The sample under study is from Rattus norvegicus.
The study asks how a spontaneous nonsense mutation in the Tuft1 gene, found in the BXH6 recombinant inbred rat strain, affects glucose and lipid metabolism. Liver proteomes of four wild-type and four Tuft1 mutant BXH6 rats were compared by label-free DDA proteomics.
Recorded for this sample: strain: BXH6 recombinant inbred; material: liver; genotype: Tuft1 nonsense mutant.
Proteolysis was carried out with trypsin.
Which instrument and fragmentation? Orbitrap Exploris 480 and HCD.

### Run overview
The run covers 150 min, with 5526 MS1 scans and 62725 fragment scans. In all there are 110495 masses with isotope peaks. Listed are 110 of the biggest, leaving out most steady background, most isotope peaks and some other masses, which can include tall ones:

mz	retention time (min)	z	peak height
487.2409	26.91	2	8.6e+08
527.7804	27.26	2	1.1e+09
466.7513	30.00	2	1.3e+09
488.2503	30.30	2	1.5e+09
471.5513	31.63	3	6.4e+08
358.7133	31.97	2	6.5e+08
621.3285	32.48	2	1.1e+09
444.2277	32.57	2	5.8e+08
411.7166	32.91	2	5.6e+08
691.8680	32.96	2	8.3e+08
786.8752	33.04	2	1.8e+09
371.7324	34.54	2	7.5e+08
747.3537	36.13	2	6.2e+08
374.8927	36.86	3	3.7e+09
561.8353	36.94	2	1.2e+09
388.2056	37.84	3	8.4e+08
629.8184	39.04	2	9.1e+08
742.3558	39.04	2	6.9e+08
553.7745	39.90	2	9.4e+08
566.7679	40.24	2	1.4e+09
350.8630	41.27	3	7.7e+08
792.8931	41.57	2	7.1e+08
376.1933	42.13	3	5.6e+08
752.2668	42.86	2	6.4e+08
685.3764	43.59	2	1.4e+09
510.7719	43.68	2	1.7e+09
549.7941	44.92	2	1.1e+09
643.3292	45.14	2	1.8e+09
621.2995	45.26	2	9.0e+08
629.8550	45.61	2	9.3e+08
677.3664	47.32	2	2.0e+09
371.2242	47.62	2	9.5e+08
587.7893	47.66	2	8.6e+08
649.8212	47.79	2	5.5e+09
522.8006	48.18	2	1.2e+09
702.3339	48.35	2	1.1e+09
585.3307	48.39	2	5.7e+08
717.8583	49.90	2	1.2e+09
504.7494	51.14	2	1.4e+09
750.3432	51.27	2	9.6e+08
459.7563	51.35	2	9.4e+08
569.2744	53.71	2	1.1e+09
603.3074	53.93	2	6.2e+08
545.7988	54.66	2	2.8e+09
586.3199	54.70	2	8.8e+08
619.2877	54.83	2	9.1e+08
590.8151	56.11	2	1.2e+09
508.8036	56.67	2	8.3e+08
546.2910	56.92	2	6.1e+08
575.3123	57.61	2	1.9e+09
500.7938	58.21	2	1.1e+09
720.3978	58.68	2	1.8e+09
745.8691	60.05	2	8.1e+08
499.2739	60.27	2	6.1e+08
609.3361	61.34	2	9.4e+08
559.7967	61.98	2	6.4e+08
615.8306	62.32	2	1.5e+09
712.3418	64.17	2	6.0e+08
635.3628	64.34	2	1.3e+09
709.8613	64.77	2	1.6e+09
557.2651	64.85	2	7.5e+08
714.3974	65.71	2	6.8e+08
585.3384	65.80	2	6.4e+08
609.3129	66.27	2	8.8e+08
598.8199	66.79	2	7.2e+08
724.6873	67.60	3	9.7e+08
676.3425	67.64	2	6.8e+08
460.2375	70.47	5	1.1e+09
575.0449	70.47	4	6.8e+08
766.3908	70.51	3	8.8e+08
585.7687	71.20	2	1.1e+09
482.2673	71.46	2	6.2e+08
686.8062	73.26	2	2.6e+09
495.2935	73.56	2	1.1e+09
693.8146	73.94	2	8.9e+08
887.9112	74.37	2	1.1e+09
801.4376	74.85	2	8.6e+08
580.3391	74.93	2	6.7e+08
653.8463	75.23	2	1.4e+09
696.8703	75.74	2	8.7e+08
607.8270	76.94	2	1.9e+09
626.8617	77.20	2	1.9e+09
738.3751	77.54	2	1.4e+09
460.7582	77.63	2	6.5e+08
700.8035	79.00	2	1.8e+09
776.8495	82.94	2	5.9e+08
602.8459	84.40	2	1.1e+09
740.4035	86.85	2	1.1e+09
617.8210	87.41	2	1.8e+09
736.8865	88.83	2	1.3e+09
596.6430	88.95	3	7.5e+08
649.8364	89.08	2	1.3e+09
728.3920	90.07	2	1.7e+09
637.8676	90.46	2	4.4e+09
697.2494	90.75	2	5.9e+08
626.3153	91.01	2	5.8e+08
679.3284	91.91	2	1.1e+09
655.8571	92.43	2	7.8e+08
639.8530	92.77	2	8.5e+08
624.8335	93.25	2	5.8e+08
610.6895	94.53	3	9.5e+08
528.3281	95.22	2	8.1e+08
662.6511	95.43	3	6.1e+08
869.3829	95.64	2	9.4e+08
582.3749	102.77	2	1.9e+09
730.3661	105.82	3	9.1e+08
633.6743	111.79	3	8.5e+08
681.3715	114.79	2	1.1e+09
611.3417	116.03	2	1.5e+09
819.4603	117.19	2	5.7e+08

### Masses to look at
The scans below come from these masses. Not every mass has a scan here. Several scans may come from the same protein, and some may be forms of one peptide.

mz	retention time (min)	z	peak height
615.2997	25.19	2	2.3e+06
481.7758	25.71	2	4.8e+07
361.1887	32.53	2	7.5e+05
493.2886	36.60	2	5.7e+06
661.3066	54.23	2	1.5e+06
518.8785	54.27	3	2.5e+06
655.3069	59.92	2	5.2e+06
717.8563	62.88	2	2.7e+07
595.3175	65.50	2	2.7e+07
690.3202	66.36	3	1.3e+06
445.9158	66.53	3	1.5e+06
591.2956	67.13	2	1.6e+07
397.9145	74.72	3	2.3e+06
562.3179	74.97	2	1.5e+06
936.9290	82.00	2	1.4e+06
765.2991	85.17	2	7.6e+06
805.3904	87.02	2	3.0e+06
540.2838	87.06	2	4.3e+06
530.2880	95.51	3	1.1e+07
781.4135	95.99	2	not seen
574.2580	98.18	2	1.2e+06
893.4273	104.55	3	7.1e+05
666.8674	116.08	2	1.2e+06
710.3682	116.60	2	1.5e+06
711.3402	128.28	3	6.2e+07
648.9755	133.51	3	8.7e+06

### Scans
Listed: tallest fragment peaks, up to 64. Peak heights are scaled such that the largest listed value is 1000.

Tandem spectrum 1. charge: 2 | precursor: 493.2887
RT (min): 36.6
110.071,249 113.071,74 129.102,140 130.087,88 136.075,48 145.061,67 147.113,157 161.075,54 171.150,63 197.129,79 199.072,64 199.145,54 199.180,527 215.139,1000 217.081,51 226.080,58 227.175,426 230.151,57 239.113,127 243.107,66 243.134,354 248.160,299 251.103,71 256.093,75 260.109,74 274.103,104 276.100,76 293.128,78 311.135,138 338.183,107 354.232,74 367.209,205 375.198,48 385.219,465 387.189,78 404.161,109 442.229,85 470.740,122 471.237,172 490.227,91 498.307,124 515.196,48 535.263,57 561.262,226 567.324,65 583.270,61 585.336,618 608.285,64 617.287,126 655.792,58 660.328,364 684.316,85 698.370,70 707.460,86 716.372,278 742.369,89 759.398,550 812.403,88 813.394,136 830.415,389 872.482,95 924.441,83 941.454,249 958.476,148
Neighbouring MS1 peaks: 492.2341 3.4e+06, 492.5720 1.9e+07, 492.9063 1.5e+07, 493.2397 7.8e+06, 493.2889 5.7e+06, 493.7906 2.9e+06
Assigned peaks:
  129.102 y1-H2O
  130.087 y1-NH3
  147.113 y1
  199.180 a2
  227.175 b2
  375.198 y3
  490.227 y4
  561.262 y5
  660.328 y6
  742.369 y7-NH3
  759.398 y7
  872.482 y8
Peptide: ILVVADNNK - very high
Protein: Plastin 1 (Pls1, A0A0G2QC04)
Apparently also in the isolation window: LESGMQNMSIHTK, 3+, precursor 492.57. Ions: b2 243.134, y2 248.160, y3 385.219, b4 387.189, y5 585.336, y6 716.372, y7 830.415, y8 958.476

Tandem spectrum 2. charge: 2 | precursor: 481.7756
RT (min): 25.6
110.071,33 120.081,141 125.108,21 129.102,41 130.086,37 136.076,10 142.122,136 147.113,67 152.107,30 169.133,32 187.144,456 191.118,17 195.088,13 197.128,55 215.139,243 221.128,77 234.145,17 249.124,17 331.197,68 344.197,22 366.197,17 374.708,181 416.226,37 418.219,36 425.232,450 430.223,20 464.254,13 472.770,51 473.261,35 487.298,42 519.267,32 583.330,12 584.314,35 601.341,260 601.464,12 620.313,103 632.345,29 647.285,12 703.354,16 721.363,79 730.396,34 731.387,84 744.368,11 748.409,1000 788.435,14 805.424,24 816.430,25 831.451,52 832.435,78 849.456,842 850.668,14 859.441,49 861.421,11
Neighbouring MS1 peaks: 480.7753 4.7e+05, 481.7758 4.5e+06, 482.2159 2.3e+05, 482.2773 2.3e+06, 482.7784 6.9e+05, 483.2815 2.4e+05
Assigned peaks:
  120.081 immonium F
  129.102 y1-H2O
  130.086 y1-NH3
  147.113 y1
  187.144 a2
  197.128 b2-H2O
  215.139 b2
  221.128 int. TF-CO
  234.145 y2
  249.124 int. TF
  331.197 y3
  344.197 b3-H2O
  366.197 y6-NH3²⁺
  374.708 y6²⁺
  416.226 y7-H2O²⁺
  418.219 int. FNR
  425.232 y7²⁺
  472.770 prec-H2O²⁺
  473.261 prec-NH3²⁺
  487.298 y4
  519.267 int. TFNR
  583.330 y5-H2O
  584.314 y5-NH3
  601.341 y5
  632.345 b5
  730.396 y6-H2O
  731.387 y6-NH3
  748.409 y6
  788.435 a7
  816.430 b7
  831.451 y7-H2O
  832.435 y7-NH3
  849.456 y7
Peptide: ITFNRPSK - very high
Protein: Enoyl-CoA delta isomerase 2 (Eci2, Q5XIC0)

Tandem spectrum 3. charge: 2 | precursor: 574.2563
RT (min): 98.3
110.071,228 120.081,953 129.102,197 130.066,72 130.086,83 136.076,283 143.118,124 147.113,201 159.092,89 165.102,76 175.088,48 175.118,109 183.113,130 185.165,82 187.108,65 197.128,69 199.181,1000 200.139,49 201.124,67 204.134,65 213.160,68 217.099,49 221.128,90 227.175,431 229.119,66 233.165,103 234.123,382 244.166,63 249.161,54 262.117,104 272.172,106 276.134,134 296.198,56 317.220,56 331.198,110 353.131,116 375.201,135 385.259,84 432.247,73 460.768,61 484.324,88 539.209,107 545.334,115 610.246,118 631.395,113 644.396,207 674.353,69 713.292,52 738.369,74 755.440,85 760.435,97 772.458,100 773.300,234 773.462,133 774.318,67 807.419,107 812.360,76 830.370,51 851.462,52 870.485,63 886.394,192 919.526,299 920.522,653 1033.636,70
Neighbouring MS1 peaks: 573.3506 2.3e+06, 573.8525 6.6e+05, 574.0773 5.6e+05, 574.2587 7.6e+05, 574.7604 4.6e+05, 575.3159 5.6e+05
Assigned peaks:
  120.081 immonium F
  129.102 y1-H2O
  130.086 y1-NH3
  136.076 immonium Y
  147.113 y1
  159.092 immonium W
  187.108 y2-NH3
  204.134 y2
  234.123 a2
  262.117 b2
  353.131 y3
  375.201 b3
  539.209 y4
  610.246 y5
  773.300 y6
  886.394 y7
Peptide: NFLYAWC[Methylthio]GK - very high
Protein: ATP-dependent RNA helicase A (Dhx9, A0A8I6ABZ7)
Apparently also in the isolation window: EEHSFTVMEFVLPR, 3+, precursor 574.28. Ions: y1 175.118, y2 272.172, y4 484.324, y5 631.395, y6 760.435, b7 830.370

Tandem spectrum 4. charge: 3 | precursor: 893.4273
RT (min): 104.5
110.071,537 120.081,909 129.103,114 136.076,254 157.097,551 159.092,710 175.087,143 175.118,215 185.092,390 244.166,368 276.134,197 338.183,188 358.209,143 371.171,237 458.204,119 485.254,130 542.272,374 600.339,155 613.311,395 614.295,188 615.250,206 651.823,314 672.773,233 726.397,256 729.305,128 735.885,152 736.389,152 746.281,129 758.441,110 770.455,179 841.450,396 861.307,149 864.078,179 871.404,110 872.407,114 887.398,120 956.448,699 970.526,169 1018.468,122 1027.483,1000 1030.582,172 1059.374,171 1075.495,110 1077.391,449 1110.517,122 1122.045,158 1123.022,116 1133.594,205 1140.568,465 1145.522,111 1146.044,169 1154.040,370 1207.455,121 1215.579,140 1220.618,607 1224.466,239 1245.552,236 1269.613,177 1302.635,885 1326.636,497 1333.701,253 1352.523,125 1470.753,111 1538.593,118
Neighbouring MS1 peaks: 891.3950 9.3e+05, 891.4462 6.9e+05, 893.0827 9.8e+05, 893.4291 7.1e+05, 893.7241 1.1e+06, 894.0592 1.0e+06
Assigned peaks:
  110.071 immonium H
  120.081 immonium F
  136.076 immonium Y
  175.118 y1
  485.254 b4
  542.272 int. YHLQ
  613.311 b5
  651.823 y11²⁺
  758.441 y6
  871.404 b7
  872.407 b7 isotope
  1018.468 b8
  1075.495 b9
  1123.022 b20-NH3²⁺
  1245.552 b11-H2O
  1302.635 y11
Peptide: AYHLQEEFGSTLPSDNMLLDLER - high
Protein: Mitoguardin 2 (Miga2, A6JTY1)

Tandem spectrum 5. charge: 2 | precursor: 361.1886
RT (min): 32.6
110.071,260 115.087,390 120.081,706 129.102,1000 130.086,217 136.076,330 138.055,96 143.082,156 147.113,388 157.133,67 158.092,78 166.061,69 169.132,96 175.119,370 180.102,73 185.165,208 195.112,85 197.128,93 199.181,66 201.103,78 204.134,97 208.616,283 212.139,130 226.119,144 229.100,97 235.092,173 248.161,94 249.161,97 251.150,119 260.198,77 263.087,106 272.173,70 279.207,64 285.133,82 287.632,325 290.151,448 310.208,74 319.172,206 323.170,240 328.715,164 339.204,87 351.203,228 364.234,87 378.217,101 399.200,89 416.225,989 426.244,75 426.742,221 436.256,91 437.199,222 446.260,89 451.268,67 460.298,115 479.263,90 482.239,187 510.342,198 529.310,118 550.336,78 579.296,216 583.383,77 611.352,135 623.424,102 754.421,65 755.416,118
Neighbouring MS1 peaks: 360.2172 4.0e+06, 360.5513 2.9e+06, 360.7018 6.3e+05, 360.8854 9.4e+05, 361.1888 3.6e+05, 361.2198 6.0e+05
Assigned peaks:
  115.087 a2
  120.081 immonium F
  129.102 y1-H2O
  130.086 y1-NH3
  143.082 b2
  147.113 y1
  204.134 y2
  212.139 a3
  290.151 y5²⁺
  351.203 y3
  482.239 y4
  579.296 y5
Peptide: AAPMFGK - very high
Protein: Aldo-keto reductase family 7 member A3 (Akr7a3, P38918)

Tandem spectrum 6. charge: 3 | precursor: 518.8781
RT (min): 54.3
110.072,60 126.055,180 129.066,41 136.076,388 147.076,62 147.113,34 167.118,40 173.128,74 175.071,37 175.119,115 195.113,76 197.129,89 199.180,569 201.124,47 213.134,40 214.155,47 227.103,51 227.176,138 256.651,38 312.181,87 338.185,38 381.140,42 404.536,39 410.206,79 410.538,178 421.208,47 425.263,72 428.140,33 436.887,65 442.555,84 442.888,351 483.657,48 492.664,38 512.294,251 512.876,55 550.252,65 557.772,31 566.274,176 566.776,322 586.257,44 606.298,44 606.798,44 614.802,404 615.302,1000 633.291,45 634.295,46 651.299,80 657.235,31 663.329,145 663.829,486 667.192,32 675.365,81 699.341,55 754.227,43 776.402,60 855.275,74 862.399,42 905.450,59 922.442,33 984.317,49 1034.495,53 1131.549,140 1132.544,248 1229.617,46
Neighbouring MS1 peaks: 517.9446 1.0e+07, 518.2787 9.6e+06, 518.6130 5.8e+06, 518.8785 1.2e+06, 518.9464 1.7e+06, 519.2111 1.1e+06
Assigned peaks:
  110.072 immonium H
  175.119 y1
  214.155 a2
  381.140 y3
  428.140 y7²⁺
  483.657 y8-H2O²⁺
  492.664 y8²⁺
  512.876 prec-H2O³⁺
  657.235 y11²⁺
  667.192 y5
  754.227 y6
  855.275 y7
  984.317 y8
Peptide: QIESIETSC[Methylthio]HGC[Methylthio]R - high
Protein: E3 ubiquitin-protein ligase RNF114 (Rnf114, Q6J2U6)

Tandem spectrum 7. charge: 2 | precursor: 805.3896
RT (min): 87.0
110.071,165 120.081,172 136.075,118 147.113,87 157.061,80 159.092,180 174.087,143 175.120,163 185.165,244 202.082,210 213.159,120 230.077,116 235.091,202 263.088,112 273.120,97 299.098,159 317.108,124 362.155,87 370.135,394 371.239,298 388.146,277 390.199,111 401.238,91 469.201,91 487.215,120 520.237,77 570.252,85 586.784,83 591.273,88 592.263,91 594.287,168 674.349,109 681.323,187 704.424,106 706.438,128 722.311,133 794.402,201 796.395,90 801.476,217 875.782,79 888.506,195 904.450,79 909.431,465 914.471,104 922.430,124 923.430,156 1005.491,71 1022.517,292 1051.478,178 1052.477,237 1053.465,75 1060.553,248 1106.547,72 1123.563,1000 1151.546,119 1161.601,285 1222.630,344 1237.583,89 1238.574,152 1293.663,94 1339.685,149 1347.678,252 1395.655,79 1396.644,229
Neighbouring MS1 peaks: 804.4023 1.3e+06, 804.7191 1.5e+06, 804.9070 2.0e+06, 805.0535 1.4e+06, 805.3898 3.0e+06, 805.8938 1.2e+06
Assigned peaks:
  120.081 immonium F
  147.113 y1
  202.082 a3
  230.077 b3
  273.120 int. GGSA
  299.098 b4-H2O
  317.108 b4
  370.135 b5-H2O
  388.146 b5
  390.199 y3
  469.201 b6-H2O
  487.215 b6
  520.237 y4-NH3
  570.252 b7-H2O
  594.287 y5
  681.323 y6
  794.402 y7
  909.431 y8
  1005.491 y9-NH3
  1022.517 y9
  1123.563 y10
  1222.630 y11
  1293.663 y12
Peptide: DGGSAVTIDLSGFNEK - very high
Protein: Plastin 1 (Pls1, A0A0G2QC04)

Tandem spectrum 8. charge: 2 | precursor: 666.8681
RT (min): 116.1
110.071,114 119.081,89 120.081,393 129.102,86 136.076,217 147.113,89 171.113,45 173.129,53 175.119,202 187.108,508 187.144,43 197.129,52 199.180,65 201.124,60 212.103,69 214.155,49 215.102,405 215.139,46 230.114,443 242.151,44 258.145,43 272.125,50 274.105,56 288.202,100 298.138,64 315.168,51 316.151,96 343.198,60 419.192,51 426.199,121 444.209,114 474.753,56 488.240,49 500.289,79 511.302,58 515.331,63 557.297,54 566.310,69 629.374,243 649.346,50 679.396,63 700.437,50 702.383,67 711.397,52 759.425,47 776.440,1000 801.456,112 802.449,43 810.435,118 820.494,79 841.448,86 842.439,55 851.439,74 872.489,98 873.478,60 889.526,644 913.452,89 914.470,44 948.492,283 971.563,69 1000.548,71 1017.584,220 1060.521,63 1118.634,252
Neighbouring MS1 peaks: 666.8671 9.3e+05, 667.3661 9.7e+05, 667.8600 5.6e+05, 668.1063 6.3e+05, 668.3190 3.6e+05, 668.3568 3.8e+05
Assigned peaks:
  120.081 immonium F
  173.129 int. VT-CO
  175.119 y1
  187.108 a2
  201.124 int. VT
  212.103 int. TQ-H2O
  214.155 int. QI-CO
  215.102 b2
  230.114 int. TQ
  242.151 int. QI
  288.202 y2
  298.138 b3-H2O
  316.151 b3
  343.198 int. TQI
  426.199 b4-H2O
  444.209 b4
  515.331 y4
  557.297 b5
  629.374 y5
  776.440 y6
  889.526 y7
  1000.548 y8-NH3
  1017.584 y8
  1118.634 y9
Peptide: DVTQIFNNILR - very high
Protein: Calcium binding protein 39-like (Cab39l, F7FIZ4)

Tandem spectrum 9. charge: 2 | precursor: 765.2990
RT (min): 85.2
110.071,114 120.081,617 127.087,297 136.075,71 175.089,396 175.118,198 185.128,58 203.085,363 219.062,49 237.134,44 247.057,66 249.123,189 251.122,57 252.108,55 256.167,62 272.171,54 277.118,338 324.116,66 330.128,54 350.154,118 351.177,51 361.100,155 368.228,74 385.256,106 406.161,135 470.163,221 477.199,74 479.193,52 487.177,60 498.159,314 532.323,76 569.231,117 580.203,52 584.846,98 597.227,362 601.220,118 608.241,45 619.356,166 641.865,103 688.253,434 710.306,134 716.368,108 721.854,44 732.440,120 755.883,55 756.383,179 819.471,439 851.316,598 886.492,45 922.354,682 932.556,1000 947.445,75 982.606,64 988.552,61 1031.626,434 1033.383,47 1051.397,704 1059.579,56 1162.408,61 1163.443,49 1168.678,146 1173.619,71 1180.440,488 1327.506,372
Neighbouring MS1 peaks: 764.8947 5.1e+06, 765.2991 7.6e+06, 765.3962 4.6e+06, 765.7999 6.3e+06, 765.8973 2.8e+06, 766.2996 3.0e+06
Assigned peaks:
  120.081 immonium F
  136.075 immonium Y
  175.089 a2
  175.118 y1
  203.085 b2
  249.123 int. FE-CO
  277.118 int. FE
  324.116 y2
  330.128 int. EEA
  350.154 b3
  406.161 int. FEE
  477.199 int. FEEA
  479.193 b4
  487.177 y3
  601.220 y4
  608.241 b5
  688.253 y5
  851.316 y6
  922.354 y7
  1033.383 y8-H2O
  1051.397 y8
  1180.440 y9
  1327.506 y10
Peptide: AMFEEAYSNYC[Methylthio]R - very high
Protein: Atypical kinase COQ8A, mitochondrial (Coq8a, Q5BJQ0)

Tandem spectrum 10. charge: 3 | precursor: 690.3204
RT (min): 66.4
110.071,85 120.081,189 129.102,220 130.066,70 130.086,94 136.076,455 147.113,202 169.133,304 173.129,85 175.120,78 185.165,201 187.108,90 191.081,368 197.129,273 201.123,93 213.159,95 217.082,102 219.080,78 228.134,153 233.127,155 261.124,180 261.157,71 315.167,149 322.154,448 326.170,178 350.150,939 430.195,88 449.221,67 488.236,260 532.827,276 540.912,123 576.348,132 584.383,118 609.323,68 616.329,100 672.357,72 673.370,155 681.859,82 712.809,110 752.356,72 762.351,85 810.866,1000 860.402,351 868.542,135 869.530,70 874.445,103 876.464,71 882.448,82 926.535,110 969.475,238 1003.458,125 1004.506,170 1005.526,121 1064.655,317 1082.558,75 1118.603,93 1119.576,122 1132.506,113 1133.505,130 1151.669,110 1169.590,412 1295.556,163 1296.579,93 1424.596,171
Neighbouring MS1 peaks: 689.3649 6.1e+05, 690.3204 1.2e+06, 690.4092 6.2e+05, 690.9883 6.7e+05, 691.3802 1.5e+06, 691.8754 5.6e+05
Assigned peaks:
  129.102 y1-H2O
  130.086 y1-NH3
  136.076 immonium Y
  147.113 y1
  169.133 int. VP-CO
  197.129 int. VP
  322.154 a2
  326.170 int. PVE
  350.150 b2
  449.221 b3
  488.236 y4
  540.912 y13³⁺
  616.329 y5
  712.809 y11²⁺
  810.866 y13²⁺
  860.402 y14²⁺
  1003.458 y8
  1132.506 y9
  1133.505 y9 isotope
  1295.556 y10
  1424.596 y11
Peptide: YWVPVEYEEEEKPEDK - very high
Protein: Protein flightless-1 homolog (Flii, Q5RKI5)

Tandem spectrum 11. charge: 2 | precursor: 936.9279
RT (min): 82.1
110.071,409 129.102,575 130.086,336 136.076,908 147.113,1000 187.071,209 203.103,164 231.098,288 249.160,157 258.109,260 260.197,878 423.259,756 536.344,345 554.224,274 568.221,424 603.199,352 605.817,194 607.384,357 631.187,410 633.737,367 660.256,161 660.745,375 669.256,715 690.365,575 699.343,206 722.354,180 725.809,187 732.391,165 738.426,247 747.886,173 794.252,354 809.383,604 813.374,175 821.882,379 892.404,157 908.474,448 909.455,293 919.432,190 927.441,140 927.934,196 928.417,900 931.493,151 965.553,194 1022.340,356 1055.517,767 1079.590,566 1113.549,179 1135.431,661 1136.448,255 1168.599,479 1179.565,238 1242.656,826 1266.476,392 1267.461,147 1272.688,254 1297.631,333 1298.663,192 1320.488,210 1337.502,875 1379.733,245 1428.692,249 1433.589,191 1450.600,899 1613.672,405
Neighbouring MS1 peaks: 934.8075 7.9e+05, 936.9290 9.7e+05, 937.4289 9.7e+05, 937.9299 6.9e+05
Assigned peaks:
  110.071 immonium H
  129.102 y1-H2O
  130.086 y1-NH3
  136.076 immonium Y
  147.113 y1
  203.103 a2
  231.098 b2
  260.197 y2
  423.259 y3
  536.344 y4
  568.221 b9²⁺
  603.199 a5
  607.384 y5
  631.187 b5
  633.737 b10²⁺
  660.256 b11-H2O²⁺
  660.745 b11-NH3²⁺
  669.256 b11²⁺
  690.365 y11²⁺
  725.809 b12²⁺
  738.426 y6
  794.252 b6
  813.374 y13-NH3²⁺
  821.882 y13²⁺
  927.934 prec-H2O²⁺
  928.417 prec-NH3²⁺
  965.553 y8
  1022.340 b8
  1079.590 y9
  1135.431 b9
  1242.656 y10
  1266.476 b10
  1320.488 b11-NH3
  1337.502 b11
  1379.733 y11
  1433.589 b12-NH3
  1450.600 b12
  1613.672 b13
Peptide: TEC[Methylthio]NHYNNIMALYLK - very high
Protein: DNA damage-binding protein 1 (Ddb1, Q9ESW0)

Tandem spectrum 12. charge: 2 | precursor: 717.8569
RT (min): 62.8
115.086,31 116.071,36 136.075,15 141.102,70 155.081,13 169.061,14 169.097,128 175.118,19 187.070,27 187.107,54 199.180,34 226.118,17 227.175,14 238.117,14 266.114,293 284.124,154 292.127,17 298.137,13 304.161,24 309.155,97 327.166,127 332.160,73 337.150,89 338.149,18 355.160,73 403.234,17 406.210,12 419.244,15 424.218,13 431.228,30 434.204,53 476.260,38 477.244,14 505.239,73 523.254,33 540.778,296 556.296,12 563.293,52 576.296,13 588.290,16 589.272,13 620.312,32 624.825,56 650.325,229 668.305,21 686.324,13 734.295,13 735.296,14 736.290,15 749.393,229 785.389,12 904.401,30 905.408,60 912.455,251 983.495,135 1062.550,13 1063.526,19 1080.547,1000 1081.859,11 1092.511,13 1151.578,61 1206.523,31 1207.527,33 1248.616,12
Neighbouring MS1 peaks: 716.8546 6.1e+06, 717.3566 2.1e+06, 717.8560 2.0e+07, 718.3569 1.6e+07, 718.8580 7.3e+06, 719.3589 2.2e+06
Assigned peaks:
  136.075 immonium Y
  141.102 int. PA-CO
  155.081 int. GP
  169.061 b2-H2O
  169.097 int. PA
  175.118 y1
  187.070 b2
  187.107 int. VS
  226.118 int. GPA
  266.114 b3-H2O
  284.124 b3
  327.166 a4
  332.160 int. PAY
  337.150 b4-H2O
  355.160 b4
  419.244 y3
  431.228 int. PAYV
  434.204 b5-H2O
  476.260 y4
  505.239 b6-H2O
  523.254 b6
  540.778 y10²⁺
  563.293 y5
  576.296 y11²⁺
  624.825 y12²⁺
  650.325 y6
  668.305 b7-H2O
  686.324 b7
  749.393 y7
  785.389 b8
  912.455 y8
  983.495 y9
  1062.550 y10-H2O
  1063.526 y10-NH3
  1080.547 y10
  1151.578 y11
  1248.616 y12
Peptide: EGPAPAYVSSGPFR - very high
Protein: Atypical kinase COQ8A, mitochondrial (Coq8a, Q5BJQ0)

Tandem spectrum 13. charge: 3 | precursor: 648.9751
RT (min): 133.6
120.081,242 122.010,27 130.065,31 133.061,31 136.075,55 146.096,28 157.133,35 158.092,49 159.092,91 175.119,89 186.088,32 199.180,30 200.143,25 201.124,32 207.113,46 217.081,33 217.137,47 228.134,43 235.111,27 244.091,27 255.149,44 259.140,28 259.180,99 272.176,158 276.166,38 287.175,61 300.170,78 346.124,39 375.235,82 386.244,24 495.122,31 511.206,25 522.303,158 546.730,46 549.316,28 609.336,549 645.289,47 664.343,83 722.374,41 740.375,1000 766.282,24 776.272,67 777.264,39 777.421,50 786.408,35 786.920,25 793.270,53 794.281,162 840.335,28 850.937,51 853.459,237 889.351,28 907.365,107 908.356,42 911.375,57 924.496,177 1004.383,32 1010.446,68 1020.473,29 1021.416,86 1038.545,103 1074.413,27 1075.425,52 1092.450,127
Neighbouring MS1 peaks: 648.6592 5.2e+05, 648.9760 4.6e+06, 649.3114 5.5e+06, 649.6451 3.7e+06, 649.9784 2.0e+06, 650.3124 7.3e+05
Assigned peaks:
  120.081 immonium F
  158.092 y1-NH3
  159.092 immonium W
  175.119 y1
  186.088 int. NA
  201.124 int. LS
  217.081 int. SE
  228.134 int. IN
  259.140 y2-NH3
  272.176 a2
  276.166 y2
  300.170 b2
  346.124 int. SEE
  375.235 y3
  495.122 int. SEEC[Methylthio]
  522.303 y4
  609.336 y5
  645.289 b5
  740.375 y6
  776.272 b6-H2O
  794.281 b6
  853.459 y7
  889.351 b7-H2O
  907.365 b7
  924.496 y8
  1004.383 b8-NH3
  1021.416 b8
  1038.545 y9
  1075.425 b9-NH3
  1092.450 b9
Peptide: WLSEEC[Methylthio]INAIMSFVTR - very high
Protein: Enoyl-CoA delta isomerase 2 (Eci2, Q5XIC0)

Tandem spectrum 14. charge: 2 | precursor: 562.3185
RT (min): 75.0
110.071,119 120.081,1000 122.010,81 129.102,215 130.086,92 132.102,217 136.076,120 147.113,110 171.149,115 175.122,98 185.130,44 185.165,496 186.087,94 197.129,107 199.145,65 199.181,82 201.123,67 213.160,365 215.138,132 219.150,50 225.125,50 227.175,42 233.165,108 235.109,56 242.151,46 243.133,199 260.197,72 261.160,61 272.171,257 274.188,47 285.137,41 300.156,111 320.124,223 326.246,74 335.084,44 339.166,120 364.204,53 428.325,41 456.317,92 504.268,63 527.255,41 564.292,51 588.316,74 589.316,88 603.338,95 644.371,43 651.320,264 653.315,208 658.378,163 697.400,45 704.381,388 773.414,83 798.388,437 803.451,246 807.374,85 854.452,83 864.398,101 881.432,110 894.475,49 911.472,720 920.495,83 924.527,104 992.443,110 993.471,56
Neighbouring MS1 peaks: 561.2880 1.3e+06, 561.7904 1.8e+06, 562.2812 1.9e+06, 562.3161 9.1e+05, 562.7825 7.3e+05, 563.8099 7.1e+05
Assigned peaks:
  120.081 immonium F
  175.122 y1
  185.165 a2
  213.160 b2
  326.246 b3
  504.268 y8-NH3²⁺
  564.292 y4
  651.320 y5
  798.388 y6
  911.472 y7
Peptide: VILFSNQFR - very high
Protein: Calcium binding protein 39-like (Cab39l, F7FIZ4)
Apparently also in the isolation window: KITISDC[Methylthio]GQL, 2+, precursor 562.28. Ions: y1 132.102, b4 456.317, b6 658.378, b7 807.374, b8 864.398

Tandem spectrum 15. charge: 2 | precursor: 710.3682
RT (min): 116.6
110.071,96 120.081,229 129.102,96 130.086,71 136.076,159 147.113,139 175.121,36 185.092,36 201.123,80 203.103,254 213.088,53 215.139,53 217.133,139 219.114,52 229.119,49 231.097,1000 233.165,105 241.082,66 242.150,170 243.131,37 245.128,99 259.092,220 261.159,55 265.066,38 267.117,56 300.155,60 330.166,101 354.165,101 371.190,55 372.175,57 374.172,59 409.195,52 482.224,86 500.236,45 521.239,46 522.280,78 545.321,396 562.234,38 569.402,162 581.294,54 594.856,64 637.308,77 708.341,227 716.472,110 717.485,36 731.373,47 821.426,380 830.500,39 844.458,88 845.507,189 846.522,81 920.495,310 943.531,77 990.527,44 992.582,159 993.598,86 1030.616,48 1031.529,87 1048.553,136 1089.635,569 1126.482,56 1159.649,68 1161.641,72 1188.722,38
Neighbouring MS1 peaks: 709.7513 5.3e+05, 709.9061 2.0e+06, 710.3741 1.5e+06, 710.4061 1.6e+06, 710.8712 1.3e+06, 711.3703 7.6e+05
Assigned peaks:
  129.102 y1-H2O
  130.086 y1-NH3
  147.113 y1
  201.123 int. DL-CO
  229.119 int. DL
  231.097 a2
  241.082 b2-H2O
  242.150 int. LQ
  259.092 b2
  300.155 int. IAD
  354.165 b3-H2O
  371.190 int. ELQ
  372.175 b3
  409.195 y3
  482.224 b4-H2O
  500.236 b4
  522.280 y4
  581.294 b5-H2O
  637.308 y5
  708.341 y6
  821.426 y7
  920.495 y8
  1031.529 y9-NH3
  1048.553 y9
  1161.641 y10
Peptide: EELQVIADLC[Methylthio]IK - very high
Protein: Kynurenine--oxoglutarate transaminase 3 (Kyat3, Q58FK9)

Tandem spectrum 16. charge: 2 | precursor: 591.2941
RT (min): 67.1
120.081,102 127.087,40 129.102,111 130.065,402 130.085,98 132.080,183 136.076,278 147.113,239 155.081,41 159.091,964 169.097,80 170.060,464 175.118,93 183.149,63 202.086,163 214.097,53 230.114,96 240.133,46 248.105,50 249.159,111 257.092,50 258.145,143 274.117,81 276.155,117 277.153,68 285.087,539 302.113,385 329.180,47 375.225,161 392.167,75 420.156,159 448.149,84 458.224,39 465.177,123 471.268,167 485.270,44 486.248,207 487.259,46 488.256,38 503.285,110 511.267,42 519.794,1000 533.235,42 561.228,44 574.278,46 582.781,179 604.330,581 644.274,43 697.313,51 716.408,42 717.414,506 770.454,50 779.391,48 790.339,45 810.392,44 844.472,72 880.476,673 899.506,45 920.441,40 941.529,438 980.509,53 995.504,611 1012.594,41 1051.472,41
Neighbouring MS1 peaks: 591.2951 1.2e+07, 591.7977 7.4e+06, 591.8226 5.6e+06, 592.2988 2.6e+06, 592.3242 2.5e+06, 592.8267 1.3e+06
Assigned peaks:
  129.102 y1-H2O
  130.085 y1-NH3
  136.076 immonium Y
  147.113 y1
  159.091 immonium W
  230.114 int. TQ
  249.159 int. YL-CO
  258.145 y2-H2O
  274.117 a2
  276.155 y2
  277.153 int. YL
  302.113 b2
  329.180 int. TQV
  375.225 y3
  458.224 int. TQVE
  465.177 b3
  485.270 y4-H2O
  503.285 y4
  582.781 prec-NH3²⁺
  604.330 y5
  717.414 y6
  790.339 b6-NH3
  880.476 y7
  995.504 y8
Peptide: WDYLTQVEK - very high
Protein: Calcyclin-binding protein (Cacybp, Q6AYK6)

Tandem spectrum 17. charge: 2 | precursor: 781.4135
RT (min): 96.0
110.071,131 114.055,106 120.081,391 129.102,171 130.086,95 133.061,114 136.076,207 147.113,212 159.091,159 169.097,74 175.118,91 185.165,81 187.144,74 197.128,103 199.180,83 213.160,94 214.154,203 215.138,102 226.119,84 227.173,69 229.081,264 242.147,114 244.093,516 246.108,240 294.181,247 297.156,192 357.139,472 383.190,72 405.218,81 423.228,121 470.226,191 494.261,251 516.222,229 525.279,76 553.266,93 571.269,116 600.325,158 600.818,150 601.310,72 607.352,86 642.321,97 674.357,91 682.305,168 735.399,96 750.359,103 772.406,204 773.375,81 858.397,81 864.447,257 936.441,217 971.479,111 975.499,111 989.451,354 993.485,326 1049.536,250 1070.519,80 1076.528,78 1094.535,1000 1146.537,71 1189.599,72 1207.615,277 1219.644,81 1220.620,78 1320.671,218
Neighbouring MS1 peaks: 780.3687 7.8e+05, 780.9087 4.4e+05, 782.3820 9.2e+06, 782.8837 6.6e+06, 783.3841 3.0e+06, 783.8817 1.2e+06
Assigned peaks:
  129.102 y1-H2O
  130.086 y1-NH3
  147.113 y1
  159.091 immonium W
  214.154 a2
  242.147 b2
  383.190 b4-NH3
  601.310 y11-H2O²⁺
  750.359 y7
  772.406 prec-H2O²⁺
  936.441 y8
  1049.536 y9
  1219.644 y11
  1320.671 y12
Peptide: QITGLLWNLSSSDK - high
Protein: Isoform 2 of Plakophilin-2 (Pkp2, F1M7L9-2)

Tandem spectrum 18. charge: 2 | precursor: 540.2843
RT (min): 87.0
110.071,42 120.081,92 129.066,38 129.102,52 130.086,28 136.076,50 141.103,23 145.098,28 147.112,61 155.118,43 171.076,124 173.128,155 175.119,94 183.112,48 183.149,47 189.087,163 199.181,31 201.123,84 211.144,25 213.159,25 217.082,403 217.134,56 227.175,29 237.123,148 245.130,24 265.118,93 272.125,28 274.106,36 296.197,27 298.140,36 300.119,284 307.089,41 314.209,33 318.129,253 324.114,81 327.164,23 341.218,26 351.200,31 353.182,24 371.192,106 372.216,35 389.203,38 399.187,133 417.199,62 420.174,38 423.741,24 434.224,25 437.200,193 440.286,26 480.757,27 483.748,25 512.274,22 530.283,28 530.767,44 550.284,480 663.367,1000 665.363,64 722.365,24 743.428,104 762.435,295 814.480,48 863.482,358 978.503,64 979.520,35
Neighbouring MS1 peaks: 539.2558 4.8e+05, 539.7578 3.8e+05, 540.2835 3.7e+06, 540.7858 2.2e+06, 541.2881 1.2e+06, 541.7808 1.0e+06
Assigned peaks:
  173.128 int. TV-CO
  175.119 y1
  183.112 int. TV-H2O
  189.087 a2
  199.181 int. II-CO
  201.123 int. TV
  213.159 int. VI
  217.082 b2
  227.175 int. II
  296.197 int. TVI-H2O
  300.119 b3-H2O
  307.089 y2-NH3
  314.209 int. TVI
  318.129 b3
  324.114 y2
  389.203 a4
  399.187 b4-H2O
  417.199 b4
  420.174 y3-NH3
  437.200 y3
  480.757 y8-H2O²⁺
  512.274 b5-H2O
  530.283 b5
  550.284 y4
  663.367 y5
  762.435 y6
  863.482 y7
  978.503 y8
Peptide: TDTVIILC[Methylthio]R - very high
Protein: Calcyclin-binding protein (Cacybp, Q6AYK6)

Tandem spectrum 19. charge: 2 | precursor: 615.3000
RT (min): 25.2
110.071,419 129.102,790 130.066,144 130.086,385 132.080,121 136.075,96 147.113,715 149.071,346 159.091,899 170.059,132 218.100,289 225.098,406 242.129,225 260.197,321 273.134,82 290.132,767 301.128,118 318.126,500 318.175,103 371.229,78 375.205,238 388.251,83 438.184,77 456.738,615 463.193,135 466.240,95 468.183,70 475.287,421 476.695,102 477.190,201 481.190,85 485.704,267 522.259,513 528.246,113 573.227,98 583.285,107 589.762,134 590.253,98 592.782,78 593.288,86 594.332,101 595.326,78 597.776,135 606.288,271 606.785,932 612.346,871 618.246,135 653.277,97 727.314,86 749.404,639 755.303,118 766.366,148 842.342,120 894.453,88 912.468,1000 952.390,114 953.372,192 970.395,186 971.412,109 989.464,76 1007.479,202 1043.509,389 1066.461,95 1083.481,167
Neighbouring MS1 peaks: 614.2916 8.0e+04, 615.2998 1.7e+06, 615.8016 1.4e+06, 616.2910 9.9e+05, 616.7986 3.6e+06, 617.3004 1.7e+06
Assigned peaks:
  110.071 immonium H
  129.102 y1-H2O
  130.086 y1-NH3
  136.075 immonium Y
  147.113 y1
  159.091 immonium W
  225.098 int. HS
  260.197 y2
  273.134 int. YH-CO
  290.132 a2
  301.128 int. YH
  318.126 b2
  371.229 y3-NH3
  375.205 y6²⁺
  388.251 y3
  438.184 int. YHH
  456.738 y7²⁺
  466.240 int. HSQL
  475.287 y4
  476.695 b7-H2O²⁺
  477.190 b7-NH3²⁺
  481.190 b3
  485.704 b7²⁺
  522.259 y8²⁺
  590.253 a4
  594.332 y5-H2O
  595.326 y5-NH3
  606.288 prec-H2O²⁺
  606.785 prec-NH3²⁺
  612.346 y5
  618.246 b4
  727.314 a5
  749.404 y6
  755.303 b5
  842.342 b6
  894.453 y7-H2O
  912.468 y7
  952.390 b7-H2O
  953.372 b7-NH3
  970.395 b7
  1043.509 y8
  1066.461 b8-NH3
  1083.481 b8
Peptide: WMYHHSQLK - very high
Protein: Aldo-keto reductase family 7 member A3 (Akr7a3, P38918)

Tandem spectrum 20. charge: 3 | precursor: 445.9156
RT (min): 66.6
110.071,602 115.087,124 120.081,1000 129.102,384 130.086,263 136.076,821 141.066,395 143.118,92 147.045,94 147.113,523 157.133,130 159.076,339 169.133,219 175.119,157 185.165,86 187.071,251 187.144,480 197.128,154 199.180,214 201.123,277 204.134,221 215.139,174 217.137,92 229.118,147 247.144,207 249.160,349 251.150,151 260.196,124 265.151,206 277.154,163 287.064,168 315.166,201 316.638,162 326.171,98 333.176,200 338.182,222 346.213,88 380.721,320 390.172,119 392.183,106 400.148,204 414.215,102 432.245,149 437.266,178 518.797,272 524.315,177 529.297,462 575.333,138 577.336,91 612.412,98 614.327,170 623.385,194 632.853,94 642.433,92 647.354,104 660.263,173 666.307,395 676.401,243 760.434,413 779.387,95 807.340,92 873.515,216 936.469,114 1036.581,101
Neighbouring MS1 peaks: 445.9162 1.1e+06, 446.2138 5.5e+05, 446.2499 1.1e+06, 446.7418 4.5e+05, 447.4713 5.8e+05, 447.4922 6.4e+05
Assigned peaks:
  110.071 immonium H
  129.102 y1-H2O
  130.086 y1-NH3
  136.076 immonium Y
  147.113 y1
  159.076 a2
  187.071 b2
  260.196 y2
  338.182 int. HVT
  380.721 y6²⁺
  392.183 int. DLY
  414.215 int. YIH
  437.266 y7²⁺
  518.797 y8²⁺
  524.315 y4
  575.333 y9²⁺
  623.385 y5
  632.853 y10²⁺
  760.434 y6
  873.515 y7
  1036.581 y8
Peptide: ADLYIHVTYIK - very high
Protein: Golgi-resident adenosine 3',5'-bisphosphate 3'-phosphatase (Bpnt2, D4AD37)
Apparently also in the isolation window: LC[Methylthio]HPYFPVEGK, 3+, precursor 445.88. Ions: y2 204.134, y3 333.176, b3 400.148, y4 432.245, y5 529.297, b5 660.263

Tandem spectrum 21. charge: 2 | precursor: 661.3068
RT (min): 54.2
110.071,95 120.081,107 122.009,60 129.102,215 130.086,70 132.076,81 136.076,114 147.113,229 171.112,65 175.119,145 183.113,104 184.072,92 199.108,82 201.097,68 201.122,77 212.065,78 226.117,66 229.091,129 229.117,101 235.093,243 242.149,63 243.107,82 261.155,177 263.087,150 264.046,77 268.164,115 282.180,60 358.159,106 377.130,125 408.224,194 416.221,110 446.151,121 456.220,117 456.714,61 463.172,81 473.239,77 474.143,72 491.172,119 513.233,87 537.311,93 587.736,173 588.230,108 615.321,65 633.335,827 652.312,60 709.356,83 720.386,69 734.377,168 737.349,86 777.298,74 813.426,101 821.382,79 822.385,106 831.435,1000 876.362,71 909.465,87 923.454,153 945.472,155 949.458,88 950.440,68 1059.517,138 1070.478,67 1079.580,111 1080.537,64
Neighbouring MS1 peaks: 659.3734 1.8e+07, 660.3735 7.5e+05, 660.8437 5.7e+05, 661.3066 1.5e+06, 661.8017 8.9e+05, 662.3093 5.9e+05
Assigned peaks:
  120.081 immonium F
  129.102 y1-H2O
  130.086 y1-NH3
  147.113 y1
  171.112 int. PT-CO
  199.108 int. PT
  201.097 int. NN-CO
  226.117 int. PQ
  229.091 int. NN
  235.093 a2
  261.155 y3
  263.087 b2
  264.046 int. C[Methylthio]N
  377.130 b3
  408.224 y4
  416.221 y8²⁺
  473.239 y9²⁺
  474.143 b4-NH3
  491.172 b4
  588.230 b5
  633.335 y6
  734.377 y7
  813.426 y8-H2O
  831.435 y8
  945.472 y9
  1059.517 y10
Peptide: LC[Methylthio]NNPTPQFGGK - very high
Protein: Thrombospondin-1 (Thbs1, A0A0G2JV24)

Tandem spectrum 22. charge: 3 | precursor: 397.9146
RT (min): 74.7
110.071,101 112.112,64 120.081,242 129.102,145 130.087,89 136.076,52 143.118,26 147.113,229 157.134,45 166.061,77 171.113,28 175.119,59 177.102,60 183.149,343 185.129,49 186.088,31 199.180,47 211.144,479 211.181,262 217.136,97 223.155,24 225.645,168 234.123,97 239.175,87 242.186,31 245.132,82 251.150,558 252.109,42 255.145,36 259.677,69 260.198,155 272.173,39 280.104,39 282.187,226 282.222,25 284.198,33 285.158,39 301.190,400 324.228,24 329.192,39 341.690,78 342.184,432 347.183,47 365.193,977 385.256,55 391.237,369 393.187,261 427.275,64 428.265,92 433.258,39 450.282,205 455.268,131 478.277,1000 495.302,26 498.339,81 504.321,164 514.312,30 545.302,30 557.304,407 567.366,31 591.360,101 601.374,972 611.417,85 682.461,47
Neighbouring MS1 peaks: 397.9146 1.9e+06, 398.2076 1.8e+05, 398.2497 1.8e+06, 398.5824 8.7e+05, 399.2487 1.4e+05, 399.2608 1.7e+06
Assigned peaks:
  110.071 immonium H
  129.102 y1-H2O
  130.087 y1-NH3
  147.113 y1
  183.149 int. IP-CO
  211.144 int. IP
  217.136 int. IM-CO
  223.155 a2
  242.186 y2-H2O
  245.132 int. IM
  251.150 b2
  252.109 int. HN
  260.198 y2
  301.190 y5²⁺
  324.228 int. LIP
  342.184 int. PIM
  347.183 b3-H2O
  365.193 b3
  391.237 y3
  450.282 a4
  455.268 int. IPIM
  478.277 b4
  504.321 y4
  514.312 b9-H2O²⁺
  591.360 b5
  601.374 y5
Peptide: IHNLIPIMLK - very high
Protein: Atypical kinase COQ8A, mitochondrial (Coq8a, Q5BJQ0)

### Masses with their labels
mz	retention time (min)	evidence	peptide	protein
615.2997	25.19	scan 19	WMYHHSQLK	Akr7a3
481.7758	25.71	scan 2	ITFNRPSK	Eci2
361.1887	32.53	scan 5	AAPMFGK	Akr7a3
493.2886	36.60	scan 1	ILVVADNNK	Pls1
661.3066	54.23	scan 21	LC[Methylthio]NNPTPQFGGK	Thbs1
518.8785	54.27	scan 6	QIESIETSC[Methylthio]HGC[Methylthio]R	Rnf114
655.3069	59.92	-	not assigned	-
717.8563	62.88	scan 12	EGPAPAYVSSGPFR	Coq8a
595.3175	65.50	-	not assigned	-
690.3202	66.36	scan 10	YWVPVEYEEEEKPEDK	Flii
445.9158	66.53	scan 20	ADLYIHVTYIK	Bpnt2
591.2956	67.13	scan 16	WDYLTQVEK	Cacybp
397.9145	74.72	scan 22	IHNLIPIMLK	Coq8a
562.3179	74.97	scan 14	VILFSNQFR	Cab39l
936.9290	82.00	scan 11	TEC[Methylthio]NHYNNIMALYLK	Ddb1
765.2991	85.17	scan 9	AMFEEAYSNYC[Methylthio]R	Coq8a
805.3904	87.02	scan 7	DGGSAVTIDLSGFNEK	Pls1
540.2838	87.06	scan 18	TDTVIILC[Methylthio]R	Cacybp
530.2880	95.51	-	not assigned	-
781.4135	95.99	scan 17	QITGLLWNLSSSDK	Pkp2
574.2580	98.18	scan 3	NFLYAWC[Methylthio]GK	Dhx9
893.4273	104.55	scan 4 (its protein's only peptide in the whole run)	AYHLQEEFGSTLPSDNMLLDLER	Miga2 (rests on one peptide)
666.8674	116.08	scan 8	DVTQIFNNILR	Cab39l
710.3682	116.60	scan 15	EELQVIADLC[Methylthio]IK	Kyat3
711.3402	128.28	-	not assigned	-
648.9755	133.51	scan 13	WLSEEC[Methylthio]INAIMSFVTR	Eci2

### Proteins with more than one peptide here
- Scans 1 and 7: 2 peptides of Plastin 1 (Pls1, A0A0G2QC04). These scans cover residues 59-67 and 315-330 of its 637 residues.
- Scans 2 and 13: 2 peptides of Enoyl-CoA delta isomerase 2 (Eci2, Q5XIC0). These scans cover residues 151-158 and 372-387 of its 391 residues.
- Scans 5 and 19: 2 peptides of Aldo-keto reductase family 7 member A3 (Akr7a3, P38918). These scans cover residues 74-80 and 266-274 of its 327 residues.
- Scans 8 and 14: 2 peptides of Calcium binding protein 39-like (Cab39l, F7FIZ4). These scans cover residues 96-106 and 158-166 of its 337 residues.
- Scans 9, 12 and 22: 3 peptides of Atypical kinase COQ8A, mitochondrial (Coq8a, Q5BJQ0). These scans cover residues 114-127, 588-597 and 632-643 of its 649 residues.
- Scans 16 and 18: 2 peptides of Calcyclin-binding protein (Cacybp, Q6AYK6). These scans cover residues 148-156 and 164-172 of its 229 residues.